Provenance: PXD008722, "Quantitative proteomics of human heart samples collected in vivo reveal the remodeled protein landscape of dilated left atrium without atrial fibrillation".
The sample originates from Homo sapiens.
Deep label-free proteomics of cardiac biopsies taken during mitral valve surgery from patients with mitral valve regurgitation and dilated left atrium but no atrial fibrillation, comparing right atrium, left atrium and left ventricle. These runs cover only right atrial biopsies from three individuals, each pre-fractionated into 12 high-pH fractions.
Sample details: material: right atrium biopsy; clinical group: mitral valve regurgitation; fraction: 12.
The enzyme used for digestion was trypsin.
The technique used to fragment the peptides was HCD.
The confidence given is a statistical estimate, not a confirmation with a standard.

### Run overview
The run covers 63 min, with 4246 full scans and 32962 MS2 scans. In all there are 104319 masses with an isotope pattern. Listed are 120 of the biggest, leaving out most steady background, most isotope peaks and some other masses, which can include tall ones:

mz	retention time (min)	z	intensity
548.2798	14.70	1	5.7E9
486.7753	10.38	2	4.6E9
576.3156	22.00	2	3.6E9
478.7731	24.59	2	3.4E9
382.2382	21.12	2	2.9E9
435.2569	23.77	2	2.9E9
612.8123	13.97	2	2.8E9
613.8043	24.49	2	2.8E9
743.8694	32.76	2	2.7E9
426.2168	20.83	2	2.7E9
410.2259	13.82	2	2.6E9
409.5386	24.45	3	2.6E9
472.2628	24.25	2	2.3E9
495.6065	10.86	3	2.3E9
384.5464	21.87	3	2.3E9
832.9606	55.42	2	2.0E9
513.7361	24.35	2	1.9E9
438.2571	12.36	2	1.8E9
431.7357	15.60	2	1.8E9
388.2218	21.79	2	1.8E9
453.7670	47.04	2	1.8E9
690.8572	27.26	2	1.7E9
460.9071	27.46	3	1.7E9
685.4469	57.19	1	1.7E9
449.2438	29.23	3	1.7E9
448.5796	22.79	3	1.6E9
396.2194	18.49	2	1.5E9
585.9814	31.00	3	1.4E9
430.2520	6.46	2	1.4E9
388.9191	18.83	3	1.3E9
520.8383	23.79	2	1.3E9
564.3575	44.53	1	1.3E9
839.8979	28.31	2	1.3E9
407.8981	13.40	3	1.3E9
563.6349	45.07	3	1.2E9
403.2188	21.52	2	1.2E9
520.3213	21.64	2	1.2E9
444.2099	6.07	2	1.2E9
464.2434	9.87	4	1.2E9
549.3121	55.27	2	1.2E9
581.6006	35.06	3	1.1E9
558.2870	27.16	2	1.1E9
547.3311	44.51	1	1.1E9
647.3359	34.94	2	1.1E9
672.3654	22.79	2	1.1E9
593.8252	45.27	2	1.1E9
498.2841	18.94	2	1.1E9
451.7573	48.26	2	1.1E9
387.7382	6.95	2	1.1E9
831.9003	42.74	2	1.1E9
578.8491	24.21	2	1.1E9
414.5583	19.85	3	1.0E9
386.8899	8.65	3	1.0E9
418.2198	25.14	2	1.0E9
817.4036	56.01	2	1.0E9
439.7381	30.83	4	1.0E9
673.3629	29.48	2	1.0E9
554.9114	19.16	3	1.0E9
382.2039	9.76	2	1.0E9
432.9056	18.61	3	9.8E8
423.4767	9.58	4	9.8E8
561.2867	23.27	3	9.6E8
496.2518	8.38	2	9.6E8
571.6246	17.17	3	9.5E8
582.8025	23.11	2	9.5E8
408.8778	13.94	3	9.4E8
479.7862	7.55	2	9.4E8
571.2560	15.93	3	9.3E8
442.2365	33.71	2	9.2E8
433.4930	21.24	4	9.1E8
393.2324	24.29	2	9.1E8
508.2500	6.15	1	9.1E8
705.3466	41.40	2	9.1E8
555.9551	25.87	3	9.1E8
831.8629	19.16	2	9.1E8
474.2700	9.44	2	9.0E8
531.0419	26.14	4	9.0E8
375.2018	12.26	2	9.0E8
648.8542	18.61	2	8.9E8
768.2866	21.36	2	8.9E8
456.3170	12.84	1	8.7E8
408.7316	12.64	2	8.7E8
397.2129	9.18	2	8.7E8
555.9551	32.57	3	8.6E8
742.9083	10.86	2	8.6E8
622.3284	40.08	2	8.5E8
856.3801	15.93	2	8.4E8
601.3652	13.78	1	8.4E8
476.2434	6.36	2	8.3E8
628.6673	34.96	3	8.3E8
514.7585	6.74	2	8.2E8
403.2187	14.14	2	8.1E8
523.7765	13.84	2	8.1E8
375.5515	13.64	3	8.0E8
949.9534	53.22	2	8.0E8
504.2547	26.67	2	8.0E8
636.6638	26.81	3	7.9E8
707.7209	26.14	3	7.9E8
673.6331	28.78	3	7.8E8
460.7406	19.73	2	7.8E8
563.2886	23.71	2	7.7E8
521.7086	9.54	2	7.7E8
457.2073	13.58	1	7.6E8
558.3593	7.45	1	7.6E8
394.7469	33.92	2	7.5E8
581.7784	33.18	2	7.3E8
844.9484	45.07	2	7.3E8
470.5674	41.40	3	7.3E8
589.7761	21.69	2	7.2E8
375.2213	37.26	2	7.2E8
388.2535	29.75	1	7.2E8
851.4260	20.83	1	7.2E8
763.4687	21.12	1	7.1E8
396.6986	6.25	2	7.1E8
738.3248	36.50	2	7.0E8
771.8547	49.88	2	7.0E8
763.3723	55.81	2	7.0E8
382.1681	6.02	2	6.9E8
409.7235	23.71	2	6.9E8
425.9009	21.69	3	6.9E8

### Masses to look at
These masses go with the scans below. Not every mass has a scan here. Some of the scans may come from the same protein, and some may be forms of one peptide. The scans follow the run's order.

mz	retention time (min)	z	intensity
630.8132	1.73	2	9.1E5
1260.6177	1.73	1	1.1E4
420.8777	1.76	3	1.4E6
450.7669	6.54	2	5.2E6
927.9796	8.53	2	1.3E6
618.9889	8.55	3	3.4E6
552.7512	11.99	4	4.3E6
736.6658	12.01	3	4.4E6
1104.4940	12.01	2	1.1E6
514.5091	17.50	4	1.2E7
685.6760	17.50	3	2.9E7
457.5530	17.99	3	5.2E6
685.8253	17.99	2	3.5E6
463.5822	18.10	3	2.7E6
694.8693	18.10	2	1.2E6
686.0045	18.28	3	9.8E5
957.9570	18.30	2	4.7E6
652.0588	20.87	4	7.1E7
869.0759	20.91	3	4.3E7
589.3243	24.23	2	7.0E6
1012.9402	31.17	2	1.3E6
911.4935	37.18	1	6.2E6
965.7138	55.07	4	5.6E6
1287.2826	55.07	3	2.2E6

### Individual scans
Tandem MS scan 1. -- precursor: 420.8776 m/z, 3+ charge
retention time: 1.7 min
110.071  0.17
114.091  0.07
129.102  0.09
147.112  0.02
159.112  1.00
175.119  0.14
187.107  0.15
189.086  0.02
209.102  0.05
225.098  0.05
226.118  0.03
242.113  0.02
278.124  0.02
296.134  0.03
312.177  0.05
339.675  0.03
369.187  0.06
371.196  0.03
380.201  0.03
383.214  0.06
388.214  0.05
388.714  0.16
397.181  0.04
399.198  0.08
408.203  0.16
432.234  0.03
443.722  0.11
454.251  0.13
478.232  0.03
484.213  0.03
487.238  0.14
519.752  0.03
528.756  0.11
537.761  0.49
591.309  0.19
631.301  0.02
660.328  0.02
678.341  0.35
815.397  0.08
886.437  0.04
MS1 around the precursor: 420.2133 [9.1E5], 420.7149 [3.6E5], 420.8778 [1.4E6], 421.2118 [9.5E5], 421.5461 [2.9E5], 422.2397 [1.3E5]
Candidate: SVTSAHSHAAHR, probability 0.99
Labelled peaks:
110.071	immonium H
159.112	a2
175.119	y1
187.107	b2
189.086	internal TS
209.102	internal AH
225.098	internal HS
278.124	internal SAH-18
296.134	internal SAH
312.177	y2
339.675	y6^2
383.214	y3
397.181	internal TSAH
399.198	y7-18^2
408.203	y7^2
443.722	y8^2
454.251	y4
478.232	y9-18^2
487.238	y9^2
528.756	y10-18^2
537.761	y10^2
591.309	y5
660.328	y6-18
678.341	y6
815.397	y7
886.437	y8

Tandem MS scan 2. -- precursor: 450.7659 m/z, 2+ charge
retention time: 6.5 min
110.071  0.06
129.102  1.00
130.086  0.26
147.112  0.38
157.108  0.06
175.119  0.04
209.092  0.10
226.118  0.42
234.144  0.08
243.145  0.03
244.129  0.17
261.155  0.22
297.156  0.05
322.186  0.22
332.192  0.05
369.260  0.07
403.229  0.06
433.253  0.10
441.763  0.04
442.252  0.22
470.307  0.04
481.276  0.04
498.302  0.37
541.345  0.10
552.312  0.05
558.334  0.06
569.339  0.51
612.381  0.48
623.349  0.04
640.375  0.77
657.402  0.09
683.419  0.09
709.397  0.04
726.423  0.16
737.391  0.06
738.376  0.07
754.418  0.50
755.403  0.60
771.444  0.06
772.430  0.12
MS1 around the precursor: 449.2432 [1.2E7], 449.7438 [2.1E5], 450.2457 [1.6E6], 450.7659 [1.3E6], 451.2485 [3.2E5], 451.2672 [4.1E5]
Candidate: RIVEAANK, probability 0.99
Labelled peaks:
129.102	y1-18
130.086	y1-17
147.112	y1
243.145	y2-18
244.129	y2-17
261.155	y2
332.192	y3
369.260	b3
403.229	y4
441.763	parent-18^2
442.252	parent-17^2
470.307	a4
481.276	b4-17
498.302	b4
541.345	a5
552.312	b5-17
569.339	b5
612.381	a6
623.349	b6-17
640.375	b6
726.423	a7
737.391	b7-17
754.418	b7

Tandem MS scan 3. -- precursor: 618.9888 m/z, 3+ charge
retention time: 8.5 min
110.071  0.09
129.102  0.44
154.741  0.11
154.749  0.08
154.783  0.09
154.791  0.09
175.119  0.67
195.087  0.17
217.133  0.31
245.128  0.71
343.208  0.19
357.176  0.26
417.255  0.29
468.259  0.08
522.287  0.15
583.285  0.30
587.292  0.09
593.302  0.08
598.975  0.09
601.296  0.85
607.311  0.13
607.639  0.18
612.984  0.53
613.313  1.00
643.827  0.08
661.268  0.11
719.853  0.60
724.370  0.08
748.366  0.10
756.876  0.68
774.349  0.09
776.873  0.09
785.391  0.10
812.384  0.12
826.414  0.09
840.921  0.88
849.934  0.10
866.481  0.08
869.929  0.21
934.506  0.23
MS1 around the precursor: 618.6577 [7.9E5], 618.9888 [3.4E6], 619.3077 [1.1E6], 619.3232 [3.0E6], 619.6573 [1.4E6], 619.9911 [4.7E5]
Candidate: VSRPENEQLRNDNKR, probability 0.90
Labelled peaks:
175.119	y1
343.208	b3
417.255	y3
522.287	y8^2
612.984	parent-18^3
613.313	parent-17^3
643.827	y10^2
719.853	b12^2
748.366	y12-17^2
756.876	y12^2
776.873	b13^2
785.391	y6-17
812.384	b7
826.414	y13-17^2
840.921	b14^2
869.929	y14-17^2

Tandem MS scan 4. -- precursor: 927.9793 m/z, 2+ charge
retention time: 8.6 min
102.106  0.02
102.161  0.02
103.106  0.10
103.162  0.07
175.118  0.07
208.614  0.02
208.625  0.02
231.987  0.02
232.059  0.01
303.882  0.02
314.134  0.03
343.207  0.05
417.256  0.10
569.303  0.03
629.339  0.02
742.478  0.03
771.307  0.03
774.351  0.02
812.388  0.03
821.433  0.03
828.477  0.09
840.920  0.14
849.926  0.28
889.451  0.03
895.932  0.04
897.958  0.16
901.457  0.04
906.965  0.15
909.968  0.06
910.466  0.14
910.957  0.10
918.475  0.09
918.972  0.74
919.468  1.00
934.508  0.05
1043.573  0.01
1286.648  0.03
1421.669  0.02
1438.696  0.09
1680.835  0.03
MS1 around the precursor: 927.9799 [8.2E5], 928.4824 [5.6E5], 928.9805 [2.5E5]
Same neutral mass as scan 3, in a different charge state and at about the same time. Shared peaks include that scan's b3, b7, b14^2, y1 and y3.
Candidate: VSRPENEQLRNDNKR, probability 0.90
Labelled peaks:
175.118	y1
343.207	b3
417.256	y3
569.303	b5
812.388	b7
840.920	b14^2
918.972	parent-18^2
919.468	parent-17^2
1043.573	y8
1286.648	y10
1421.669	b12-17
1438.696	b12
1680.835	b14

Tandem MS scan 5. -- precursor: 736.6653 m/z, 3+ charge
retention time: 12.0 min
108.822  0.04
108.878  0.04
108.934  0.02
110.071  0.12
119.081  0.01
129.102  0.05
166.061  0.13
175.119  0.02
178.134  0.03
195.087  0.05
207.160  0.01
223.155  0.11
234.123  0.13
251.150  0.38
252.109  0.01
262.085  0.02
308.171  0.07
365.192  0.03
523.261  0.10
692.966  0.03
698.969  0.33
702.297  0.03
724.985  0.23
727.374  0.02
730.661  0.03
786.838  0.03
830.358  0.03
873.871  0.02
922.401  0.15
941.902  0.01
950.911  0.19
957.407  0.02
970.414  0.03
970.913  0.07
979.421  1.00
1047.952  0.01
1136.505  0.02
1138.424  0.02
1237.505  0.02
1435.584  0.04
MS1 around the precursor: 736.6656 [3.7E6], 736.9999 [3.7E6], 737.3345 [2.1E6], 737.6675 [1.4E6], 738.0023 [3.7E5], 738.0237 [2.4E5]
Candidate: LHGGPSSC(cam)SATGTNRSDQYGR, probability 0.90
Labelled peaks:
110.071	immonium H
175.119	y1
195.087	internal HG
223.155	a2
251.150	b2
252.109	internal HGG
308.171	b3
365.192	b4
523.261	y4
698.969	y20^3
730.661	parent-18^3
786.838	y14^2
830.358	y15^2
873.871	y16^2
922.401	y17^2
941.902	y18-18^2
950.911	y18^2
970.414	y19-18^2
970.913	y19-17^2
979.421	y19^2
1047.952	y20^2
1136.505	y10-17

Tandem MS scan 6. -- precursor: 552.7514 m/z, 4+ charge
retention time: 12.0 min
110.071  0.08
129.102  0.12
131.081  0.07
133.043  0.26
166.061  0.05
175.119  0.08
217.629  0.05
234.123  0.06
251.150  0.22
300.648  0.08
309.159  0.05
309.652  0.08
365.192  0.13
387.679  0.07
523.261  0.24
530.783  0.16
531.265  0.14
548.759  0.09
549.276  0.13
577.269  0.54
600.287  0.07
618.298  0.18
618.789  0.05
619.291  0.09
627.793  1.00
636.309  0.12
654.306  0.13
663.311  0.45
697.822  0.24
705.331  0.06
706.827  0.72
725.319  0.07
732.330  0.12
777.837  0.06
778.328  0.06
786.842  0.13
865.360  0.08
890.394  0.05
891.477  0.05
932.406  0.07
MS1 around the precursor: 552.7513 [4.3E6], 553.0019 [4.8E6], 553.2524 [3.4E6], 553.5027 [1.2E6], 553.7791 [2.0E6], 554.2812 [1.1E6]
The same neutral mass as scan 5, at another charge and at about the same time. Shared peaks include that scan's b2, b4, y1, y4 and y14^2.
Candidate: LHGGPSSC(cam)SATGTNRSDQYGR, probability 0.99
Labelled peaks:
110.071	immonium H
133.043	immonium C(cam)
175.119	y1
251.150	b2
309.652	b7-18^2
365.192	b4
523.261	y4
531.265	b6-18
548.759	y9^2
549.276	b6
577.269	y10^2
618.298	b7-18
618.789	y11-18^2
627.793	y11^2
636.309	b7
654.306	y12-18^2
663.311	y12^2
697.822	y13-18^2
706.827	y13^2
725.319	y6
777.837	y14-18^2
778.328	b8-18
786.842	y14^2
865.360	b9-18

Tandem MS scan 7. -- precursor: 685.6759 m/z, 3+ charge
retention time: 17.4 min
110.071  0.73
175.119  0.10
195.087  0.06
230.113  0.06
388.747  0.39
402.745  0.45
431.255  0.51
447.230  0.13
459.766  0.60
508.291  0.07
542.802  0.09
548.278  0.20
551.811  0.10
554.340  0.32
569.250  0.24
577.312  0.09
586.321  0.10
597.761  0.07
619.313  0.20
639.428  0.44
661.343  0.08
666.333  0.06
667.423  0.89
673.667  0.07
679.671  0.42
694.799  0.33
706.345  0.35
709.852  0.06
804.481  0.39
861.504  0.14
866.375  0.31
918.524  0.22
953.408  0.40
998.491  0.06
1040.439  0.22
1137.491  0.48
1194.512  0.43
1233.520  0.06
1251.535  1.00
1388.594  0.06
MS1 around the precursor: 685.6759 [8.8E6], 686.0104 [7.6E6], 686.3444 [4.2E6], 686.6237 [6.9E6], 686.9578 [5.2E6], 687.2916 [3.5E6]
Candidate: RVLGQLHGGPSSC(cam)SATGTNR, probability 0.99
Labelled peaks:
110.071	immonium H
175.119	y1
195.087	internal HG
230.113	internal ATG
402.745	b7^2
431.255	b8^2
447.230	y4
459.766	b9^2
508.291	b10^2
542.802	b11-18^2
548.278	y5
551.811	b11^2
554.340	b5
569.250	y11^2
586.321	b12-18^2
597.761	y12^2
619.313	y6
639.428	a6
666.333	b13-18^2
667.423	b6
679.671	parent-18^3
694.799	y14^2
706.345	y7
709.852	b14-18^2
804.481	b7
861.504	b8
866.375	y8
918.524	b9
953.408	y9
1040.439	y10
1137.491	y11
1194.512	y12
1233.520	y13-18
1251.535	y13
1388.594	y14

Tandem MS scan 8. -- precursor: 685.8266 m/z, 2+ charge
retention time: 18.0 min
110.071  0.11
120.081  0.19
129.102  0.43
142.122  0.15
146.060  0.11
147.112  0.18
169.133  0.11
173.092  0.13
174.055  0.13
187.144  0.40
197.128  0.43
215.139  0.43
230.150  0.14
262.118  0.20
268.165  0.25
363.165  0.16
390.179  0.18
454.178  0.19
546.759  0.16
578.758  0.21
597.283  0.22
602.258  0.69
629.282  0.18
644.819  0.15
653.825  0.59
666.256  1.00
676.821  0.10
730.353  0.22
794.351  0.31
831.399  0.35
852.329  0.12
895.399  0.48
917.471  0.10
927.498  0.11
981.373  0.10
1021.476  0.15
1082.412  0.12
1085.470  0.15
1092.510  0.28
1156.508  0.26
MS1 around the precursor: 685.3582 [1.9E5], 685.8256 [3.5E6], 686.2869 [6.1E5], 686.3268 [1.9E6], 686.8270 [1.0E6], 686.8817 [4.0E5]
Candidate: LTAW(kyn)TKPDC(cam)M(ox)K, probability 0.90
Labelled peaks:
129.102	y1-18
147.112	y1
173.092	internal TA
187.144	a2
197.128	b2-18
215.139	b2
230.150	y2-64
262.118	internal AW(kyn)
268.165	b3-18
363.165	internal TAW(kyn)
390.179	y3-64
454.178	y3
546.759	y9-64^2
578.758	y9^2
597.283	y10-64^2
602.258	y5-64
629.282	y10^2
653.825	parent-64^2
666.256	y5
676.821	parent-18^2
730.353	y6-64
794.351	y6
831.399	y7-64
895.399	y7
917.471	b8
1021.476	y8-64
1085.470	y8
1092.510	y9-64
1156.508	y9

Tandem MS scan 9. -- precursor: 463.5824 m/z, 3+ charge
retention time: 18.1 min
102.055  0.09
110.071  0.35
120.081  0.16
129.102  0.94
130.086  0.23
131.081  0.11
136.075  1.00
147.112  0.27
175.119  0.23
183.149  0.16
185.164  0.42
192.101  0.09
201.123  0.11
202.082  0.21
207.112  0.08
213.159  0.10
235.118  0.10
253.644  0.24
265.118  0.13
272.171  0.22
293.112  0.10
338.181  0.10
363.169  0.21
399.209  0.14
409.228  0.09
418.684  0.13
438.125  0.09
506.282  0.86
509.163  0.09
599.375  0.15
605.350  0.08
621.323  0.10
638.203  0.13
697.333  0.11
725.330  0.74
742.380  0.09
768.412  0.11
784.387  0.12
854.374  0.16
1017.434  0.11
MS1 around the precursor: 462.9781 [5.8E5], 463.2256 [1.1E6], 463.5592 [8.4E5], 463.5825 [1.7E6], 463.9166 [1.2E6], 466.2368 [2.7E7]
Candidate: YTKEVYVPHPR, probability 0.99
Labelled peaks:
102.055	immonium E
110.071	immonium H
136.075	immonium Y
175.119	y1
253.644	y4^2
265.118	b2
272.171	y2
409.228	y3
506.282	y4
605.350	y5
621.323	b5
768.412	y6
784.387	b6

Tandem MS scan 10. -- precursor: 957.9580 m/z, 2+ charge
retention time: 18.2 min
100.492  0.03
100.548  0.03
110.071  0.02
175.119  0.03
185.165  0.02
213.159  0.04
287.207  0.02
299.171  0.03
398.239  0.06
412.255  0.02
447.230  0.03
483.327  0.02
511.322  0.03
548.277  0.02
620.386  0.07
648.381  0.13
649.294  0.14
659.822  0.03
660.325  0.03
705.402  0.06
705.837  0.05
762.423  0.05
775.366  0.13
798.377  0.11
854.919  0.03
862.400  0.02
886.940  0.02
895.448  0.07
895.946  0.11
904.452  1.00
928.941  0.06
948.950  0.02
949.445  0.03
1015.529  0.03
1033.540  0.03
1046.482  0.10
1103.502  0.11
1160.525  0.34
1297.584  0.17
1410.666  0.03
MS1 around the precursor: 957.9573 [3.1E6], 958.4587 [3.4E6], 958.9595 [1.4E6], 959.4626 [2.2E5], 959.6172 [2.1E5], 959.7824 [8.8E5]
Candidate: unidentified

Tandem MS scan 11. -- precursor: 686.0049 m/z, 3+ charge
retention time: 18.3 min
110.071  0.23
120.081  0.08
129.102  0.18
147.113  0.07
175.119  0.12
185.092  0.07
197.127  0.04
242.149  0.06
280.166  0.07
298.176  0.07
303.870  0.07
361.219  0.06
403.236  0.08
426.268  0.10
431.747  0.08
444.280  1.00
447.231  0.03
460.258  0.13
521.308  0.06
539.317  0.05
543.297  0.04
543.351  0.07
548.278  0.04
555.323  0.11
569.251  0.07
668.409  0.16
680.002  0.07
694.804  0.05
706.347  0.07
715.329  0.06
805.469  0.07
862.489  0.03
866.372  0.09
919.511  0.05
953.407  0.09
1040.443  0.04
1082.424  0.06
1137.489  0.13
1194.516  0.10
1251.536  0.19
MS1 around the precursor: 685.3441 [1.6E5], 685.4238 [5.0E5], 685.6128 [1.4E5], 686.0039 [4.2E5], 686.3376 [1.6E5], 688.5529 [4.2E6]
Against scan 7, this peptide measures about 0.99 Da heavier. Shared peaks include that scan's y8, y9, y10, y11, y11^2, y12, y13 and y14^2. Shifted by that mass, divided by the ion's charge: that scan's b5 to 555.323, b6 to 668.409, b7 to 805.469, b7^2 to 403.236, b8 to 862.489.
Candidate: RVLGQ(deam)LHGGPSSC(cam)SATGTNR, probability 0.90
Labelled peaks:
110.071	immonium H
120.081	b2-17^2
175.119	y1
185.092	internal PS
403.236	b7^2
431.747	b8^2
447.231	y4
460.258	b9^2
543.297	b11-18^2
548.278	y5
555.323	b5
569.251	y11^2
668.409	b6
680.002	parent-18^3
694.804	y14^2
706.347	y7
805.469	b7
862.489	b8
866.372	y8
919.511	b9
953.407	y9
1040.443	y10
1137.489	y11
1194.516	y12
1251.536	y13

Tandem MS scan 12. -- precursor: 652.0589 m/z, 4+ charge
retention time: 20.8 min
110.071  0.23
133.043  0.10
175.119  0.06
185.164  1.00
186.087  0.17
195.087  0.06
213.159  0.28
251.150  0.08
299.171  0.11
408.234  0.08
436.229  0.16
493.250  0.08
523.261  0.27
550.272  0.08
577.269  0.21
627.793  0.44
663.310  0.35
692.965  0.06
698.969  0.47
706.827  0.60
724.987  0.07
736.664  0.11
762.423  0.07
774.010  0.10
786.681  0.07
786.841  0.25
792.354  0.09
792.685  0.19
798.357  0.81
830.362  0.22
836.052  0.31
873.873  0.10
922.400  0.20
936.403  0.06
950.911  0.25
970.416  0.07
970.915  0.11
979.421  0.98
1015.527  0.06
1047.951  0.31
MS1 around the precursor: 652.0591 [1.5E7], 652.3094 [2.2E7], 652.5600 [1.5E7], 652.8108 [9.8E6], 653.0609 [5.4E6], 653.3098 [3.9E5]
Relative to scan 6, this peptide measures about 397.23 Da heavier. The peaks in common include scan 6's y1, y4, y10^2, y11^2, y12^2, y13^2 and y14^2. Moved by the same mass: scan 6's b4 to 762.423 (b8 here).
Candidate: VLGQLHGGPSSC(cam)SATGTNRSDQYGR, probability 0.99
Labelled peaks:
110.071	immonium H
133.043	immonium C(cam)
175.119	y1
185.164	a2
186.087	internal GQ
195.087	internal HG
213.159	b2
251.150	internal LH
299.171	internal LGQ
436.229	internal GQLH
523.261	y4
577.269	y10^2
627.793	y11^2
663.310	y12^2
698.969	y20^3
706.827	y13^2
736.664	y21^3
762.423	b8
786.841	y14^2
798.357	y23^3
830.362	y15^2
836.052	y24^3
873.873	y16^2
922.400	y17^2
950.911	y18^2
970.416	y19-18^2
970.915	y19-17^2
979.421	y19^2
1015.527	b11-18
1047.951	y20^2

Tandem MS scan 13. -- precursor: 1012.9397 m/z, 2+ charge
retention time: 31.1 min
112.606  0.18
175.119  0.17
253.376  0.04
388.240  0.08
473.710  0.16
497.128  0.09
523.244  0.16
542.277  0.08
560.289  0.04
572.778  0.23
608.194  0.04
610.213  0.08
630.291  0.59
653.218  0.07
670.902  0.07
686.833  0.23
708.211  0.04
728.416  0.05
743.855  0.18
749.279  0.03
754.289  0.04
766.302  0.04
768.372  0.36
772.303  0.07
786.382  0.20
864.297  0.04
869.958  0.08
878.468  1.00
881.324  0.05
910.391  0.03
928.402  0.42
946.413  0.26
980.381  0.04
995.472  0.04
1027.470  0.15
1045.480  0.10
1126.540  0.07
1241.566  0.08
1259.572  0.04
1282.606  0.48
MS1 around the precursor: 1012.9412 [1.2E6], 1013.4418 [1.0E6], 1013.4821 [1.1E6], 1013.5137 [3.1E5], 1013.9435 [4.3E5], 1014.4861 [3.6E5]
Candidate: GVSGSC(triox)NIDVVC(cam)PEGDGRR, probability 0.80
Labelled peaks:
175.119	y1
388.240	y3
523.244	y9^2
542.277	y5-18
560.289	y5
572.778	y10^2
630.291	y11^2
653.218	b7
686.833	y12^2
743.855	y13^2
749.279	b8-17
766.302	b8
768.372	y7-18
786.382	y7
864.297	b9-17
881.324	b9
928.402	y8-18
946.413	y8
1027.470	y9-18
1045.480	y9
1126.540	y10-18
1241.566	y11-18
1259.572	y11

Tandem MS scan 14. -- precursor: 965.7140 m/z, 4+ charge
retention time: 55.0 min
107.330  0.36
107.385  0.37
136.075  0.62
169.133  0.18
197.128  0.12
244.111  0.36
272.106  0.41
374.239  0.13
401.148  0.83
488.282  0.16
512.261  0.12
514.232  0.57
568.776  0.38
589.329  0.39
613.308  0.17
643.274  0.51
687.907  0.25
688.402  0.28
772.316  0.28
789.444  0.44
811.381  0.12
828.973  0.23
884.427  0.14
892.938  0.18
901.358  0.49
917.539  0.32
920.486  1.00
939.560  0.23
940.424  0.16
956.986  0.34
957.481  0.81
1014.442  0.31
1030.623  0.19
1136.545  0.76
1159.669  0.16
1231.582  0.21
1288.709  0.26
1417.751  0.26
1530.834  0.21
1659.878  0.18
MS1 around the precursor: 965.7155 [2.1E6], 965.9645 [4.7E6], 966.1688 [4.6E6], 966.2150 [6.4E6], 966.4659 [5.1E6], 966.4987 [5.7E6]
Candidate: GHGFITPADGGPDIFLHISDVEGEYVPVEGDEVTYK, probability 0.60
Labelled peaks:
136.075	immonium Y
512.261	b5
568.776	y10^2
613.308	b6
811.381	y7
940.424	y8
1136.545	y10
1231.582	b24^2

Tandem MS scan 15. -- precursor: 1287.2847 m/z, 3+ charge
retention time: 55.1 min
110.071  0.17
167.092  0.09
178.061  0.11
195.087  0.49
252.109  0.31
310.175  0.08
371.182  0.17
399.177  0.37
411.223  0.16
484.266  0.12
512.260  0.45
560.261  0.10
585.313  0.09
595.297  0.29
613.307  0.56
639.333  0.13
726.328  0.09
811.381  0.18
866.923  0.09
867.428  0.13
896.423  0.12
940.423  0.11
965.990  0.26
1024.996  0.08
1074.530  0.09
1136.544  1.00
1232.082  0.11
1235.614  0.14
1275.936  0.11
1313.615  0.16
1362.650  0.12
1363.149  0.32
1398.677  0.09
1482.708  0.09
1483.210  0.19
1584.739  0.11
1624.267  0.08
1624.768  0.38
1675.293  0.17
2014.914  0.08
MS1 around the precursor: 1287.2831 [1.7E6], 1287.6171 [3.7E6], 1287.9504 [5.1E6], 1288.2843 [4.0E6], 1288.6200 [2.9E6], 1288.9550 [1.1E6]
Candidate: GHGFITPADGGPDIFLHISDVEGEYVPVEGDEVTYK, probability 0.99
Labelled peaks:
110.071	immonium H
167.092	a2
195.087	b2
252.109	b3
310.175	y2
371.182	a4
399.177	b4
411.223	y3
484.266	a5
512.260	b5
560.261	y10-17^2
585.313	a6
595.297	b6-18
613.307	b6
639.333	y5
811.381	y7
866.923	b17^2
867.428	b17^2 13C
896.423	b9
940.423	y8
1136.544	y10
1235.614	y11
1362.650	b26^2
1363.149	b26^2 13C
1398.677	y12
1482.708	b15
1584.739	y14
1624.267	y30^2
2014.914	y18

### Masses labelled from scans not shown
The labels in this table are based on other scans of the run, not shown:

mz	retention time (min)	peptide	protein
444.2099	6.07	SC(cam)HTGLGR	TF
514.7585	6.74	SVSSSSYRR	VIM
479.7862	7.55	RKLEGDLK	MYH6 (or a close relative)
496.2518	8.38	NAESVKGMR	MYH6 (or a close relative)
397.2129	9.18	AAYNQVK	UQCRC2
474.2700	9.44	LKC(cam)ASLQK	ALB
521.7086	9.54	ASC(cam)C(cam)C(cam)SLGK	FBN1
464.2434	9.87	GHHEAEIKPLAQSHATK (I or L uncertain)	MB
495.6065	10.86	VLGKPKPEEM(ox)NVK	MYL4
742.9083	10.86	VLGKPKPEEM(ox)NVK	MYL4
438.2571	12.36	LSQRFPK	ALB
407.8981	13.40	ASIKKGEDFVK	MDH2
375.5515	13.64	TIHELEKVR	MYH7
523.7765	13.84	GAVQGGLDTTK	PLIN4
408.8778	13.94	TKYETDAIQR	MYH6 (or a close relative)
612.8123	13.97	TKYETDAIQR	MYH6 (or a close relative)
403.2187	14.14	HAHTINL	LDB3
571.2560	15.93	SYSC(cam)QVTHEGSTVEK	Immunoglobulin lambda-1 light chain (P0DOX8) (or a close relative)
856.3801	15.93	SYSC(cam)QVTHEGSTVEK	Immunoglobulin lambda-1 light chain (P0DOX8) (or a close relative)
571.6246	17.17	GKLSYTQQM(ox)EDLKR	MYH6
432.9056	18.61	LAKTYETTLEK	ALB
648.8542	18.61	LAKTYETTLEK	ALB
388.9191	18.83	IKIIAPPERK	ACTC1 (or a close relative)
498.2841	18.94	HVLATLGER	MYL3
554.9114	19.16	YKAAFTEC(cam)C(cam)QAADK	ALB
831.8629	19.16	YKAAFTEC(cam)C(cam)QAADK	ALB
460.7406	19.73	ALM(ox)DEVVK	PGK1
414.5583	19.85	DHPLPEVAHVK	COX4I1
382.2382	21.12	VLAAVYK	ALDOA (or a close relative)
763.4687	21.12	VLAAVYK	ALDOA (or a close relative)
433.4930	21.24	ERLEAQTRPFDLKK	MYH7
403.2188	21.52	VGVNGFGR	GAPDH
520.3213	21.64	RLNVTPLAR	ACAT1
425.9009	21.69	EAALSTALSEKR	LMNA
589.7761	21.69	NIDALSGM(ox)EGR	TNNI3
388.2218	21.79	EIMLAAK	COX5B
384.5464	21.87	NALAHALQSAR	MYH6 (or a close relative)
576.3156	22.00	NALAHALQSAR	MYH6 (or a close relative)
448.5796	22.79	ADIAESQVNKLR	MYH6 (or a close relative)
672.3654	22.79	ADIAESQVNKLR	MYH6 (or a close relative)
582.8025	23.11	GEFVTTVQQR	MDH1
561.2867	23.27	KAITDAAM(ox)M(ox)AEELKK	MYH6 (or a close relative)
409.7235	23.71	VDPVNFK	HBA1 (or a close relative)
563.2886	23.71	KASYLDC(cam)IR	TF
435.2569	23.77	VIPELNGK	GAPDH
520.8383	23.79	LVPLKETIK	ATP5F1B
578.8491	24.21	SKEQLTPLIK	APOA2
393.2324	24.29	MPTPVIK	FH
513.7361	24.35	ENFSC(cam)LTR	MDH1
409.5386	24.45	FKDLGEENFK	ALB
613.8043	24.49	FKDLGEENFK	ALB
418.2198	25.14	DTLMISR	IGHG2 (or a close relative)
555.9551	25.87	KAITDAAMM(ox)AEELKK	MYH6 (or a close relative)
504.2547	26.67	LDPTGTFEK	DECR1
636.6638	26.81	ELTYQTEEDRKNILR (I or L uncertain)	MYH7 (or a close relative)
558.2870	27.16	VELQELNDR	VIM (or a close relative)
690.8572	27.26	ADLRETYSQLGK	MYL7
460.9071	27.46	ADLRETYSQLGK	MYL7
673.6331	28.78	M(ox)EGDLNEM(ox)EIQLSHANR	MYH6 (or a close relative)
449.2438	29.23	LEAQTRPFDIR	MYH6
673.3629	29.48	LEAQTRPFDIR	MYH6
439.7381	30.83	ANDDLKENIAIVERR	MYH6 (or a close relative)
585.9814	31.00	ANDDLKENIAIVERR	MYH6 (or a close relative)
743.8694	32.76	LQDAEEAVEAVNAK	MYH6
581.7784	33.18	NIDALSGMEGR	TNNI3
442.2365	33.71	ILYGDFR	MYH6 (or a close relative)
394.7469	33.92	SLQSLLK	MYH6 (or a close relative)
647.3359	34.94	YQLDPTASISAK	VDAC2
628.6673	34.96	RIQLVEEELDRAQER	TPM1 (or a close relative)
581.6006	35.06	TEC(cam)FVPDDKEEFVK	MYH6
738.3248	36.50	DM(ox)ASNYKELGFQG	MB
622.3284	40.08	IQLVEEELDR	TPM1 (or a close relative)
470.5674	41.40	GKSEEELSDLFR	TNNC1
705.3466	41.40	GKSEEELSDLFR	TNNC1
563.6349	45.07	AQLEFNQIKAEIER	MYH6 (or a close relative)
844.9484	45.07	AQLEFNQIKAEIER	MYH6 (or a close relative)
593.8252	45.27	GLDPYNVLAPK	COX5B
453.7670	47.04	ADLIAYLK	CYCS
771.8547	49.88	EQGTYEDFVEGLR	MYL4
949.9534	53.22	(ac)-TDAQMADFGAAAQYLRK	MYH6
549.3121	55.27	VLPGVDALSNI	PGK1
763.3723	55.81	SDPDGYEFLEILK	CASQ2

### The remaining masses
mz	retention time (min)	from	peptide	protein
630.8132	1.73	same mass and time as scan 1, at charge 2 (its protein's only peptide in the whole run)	SVTSAHSHAAHR	PPP3CC (rests on one peptide)
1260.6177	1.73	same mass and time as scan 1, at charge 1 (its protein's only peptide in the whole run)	SVTSAHSHAAHR	PPP3CC (rests on one peptide)
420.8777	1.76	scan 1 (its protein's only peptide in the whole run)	SVTSAHSHAAHR	PPP3CC (rests on one peptide)
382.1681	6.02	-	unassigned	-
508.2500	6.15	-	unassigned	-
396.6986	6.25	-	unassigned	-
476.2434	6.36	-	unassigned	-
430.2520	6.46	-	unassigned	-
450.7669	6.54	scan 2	RIVEAANK	NDUFAF2
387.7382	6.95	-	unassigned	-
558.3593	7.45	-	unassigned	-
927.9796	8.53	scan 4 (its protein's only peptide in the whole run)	VSRPENEQLRNDNKR	LSM14A (rests on one peptide)
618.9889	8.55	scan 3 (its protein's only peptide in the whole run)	VSRPENEQLRNDNKR	LSM14A (rests on one peptide)
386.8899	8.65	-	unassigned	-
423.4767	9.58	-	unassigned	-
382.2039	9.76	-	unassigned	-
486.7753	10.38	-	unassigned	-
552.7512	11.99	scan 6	LHGGPSSC(cam)SATGTNRSDQYGR	Protease 1 (P15636) of Achromobacter lyticus, a contaminant
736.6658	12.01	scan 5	LHGGPSSC(cam)SATGTNRSDQYGR	Protease 1 (P15636) of Achromobacter lyticus, a contaminant
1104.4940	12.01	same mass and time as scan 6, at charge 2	LHGGPSSC(cam)SATGTNRSDQYGR	Protease 1 (P15636) of Achromobacter lyticus, a contaminant
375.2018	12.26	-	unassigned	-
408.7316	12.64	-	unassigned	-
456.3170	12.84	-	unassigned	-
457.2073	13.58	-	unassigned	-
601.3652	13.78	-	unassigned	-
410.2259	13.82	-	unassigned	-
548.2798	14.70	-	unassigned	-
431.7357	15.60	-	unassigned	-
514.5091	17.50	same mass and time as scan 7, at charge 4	RVLGQLHGGPSSC(cam)SATGTNR	Protease 1 (P15636) of Achromobacter lyticus, a contaminant
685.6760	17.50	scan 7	RVLGQLHGGPSSC(cam)SATGTNR	Protease 1 (P15636) of Achromobacter lyticus, a contaminant
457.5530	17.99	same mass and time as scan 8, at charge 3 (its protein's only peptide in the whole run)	LTAW(kyn)TKPDC(cam)M(ox)K	SERPINB9 (rests on one peptide)
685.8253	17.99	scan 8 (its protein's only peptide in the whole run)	LTAW(kyn)TKPDC(cam)M(ox)K	SERPINB9 (rests on one peptide)
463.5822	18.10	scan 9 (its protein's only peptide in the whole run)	YTKEVYVPHPR	MRPL27 (rests on one peptide)
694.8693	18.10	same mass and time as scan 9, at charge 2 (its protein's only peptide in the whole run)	YTKEVYVPHPR	MRPL27 (rests on one peptide)
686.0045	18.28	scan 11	RVLGQ(deam)LHGGPSSC(cam)SATGTNR	Protease 1 (P15636) of Achromobacter lyticus, a contaminant
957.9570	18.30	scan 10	unassigned	-
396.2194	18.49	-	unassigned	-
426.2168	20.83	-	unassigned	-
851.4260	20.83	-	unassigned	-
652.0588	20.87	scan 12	VLGQLHGGPSSC(cam)SATGTNRSDQYGR	Protease 1 (P15636) of Achromobacter lyticus, a contaminant
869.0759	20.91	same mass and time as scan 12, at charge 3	VLGQLHGGPSSC(cam)SATGTNRSDQYGR	Protease 1 (P15636) of Achromobacter lyticus, a contaminant
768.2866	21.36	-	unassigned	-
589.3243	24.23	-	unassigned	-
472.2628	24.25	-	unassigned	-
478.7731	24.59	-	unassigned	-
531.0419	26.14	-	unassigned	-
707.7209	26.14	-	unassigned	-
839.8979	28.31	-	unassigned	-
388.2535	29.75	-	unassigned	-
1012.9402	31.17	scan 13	GVSGSC(triox)NIDVVC(cam)PEGDGRR (uncertain)	Protease 1 (P15636) of Achromobacter lyticus, a contaminant, if the peptide is right
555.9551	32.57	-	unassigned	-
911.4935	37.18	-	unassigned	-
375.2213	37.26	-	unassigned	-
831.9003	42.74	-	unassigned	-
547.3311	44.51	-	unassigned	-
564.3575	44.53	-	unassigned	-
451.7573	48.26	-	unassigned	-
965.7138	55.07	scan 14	GHGFITPADGGPDIFLHISDVEGEYVPVEGDEVTYK (uncertain)	CARHSP1, if the peptide is right
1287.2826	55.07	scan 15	GHGFITPADGGPDIFLHISDVEGEYVPVEGDEVTYK	CARHSP1
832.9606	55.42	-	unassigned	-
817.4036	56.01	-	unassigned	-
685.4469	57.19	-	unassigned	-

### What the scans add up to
- Scans 5, 6, 7, 11 and 12: 3 peptides of Protease 1 (P15636, Achromobacter lyticus), a common contaminant. These scans cover residues 409-434 of its 653 residues. Scan 13 may belong here too.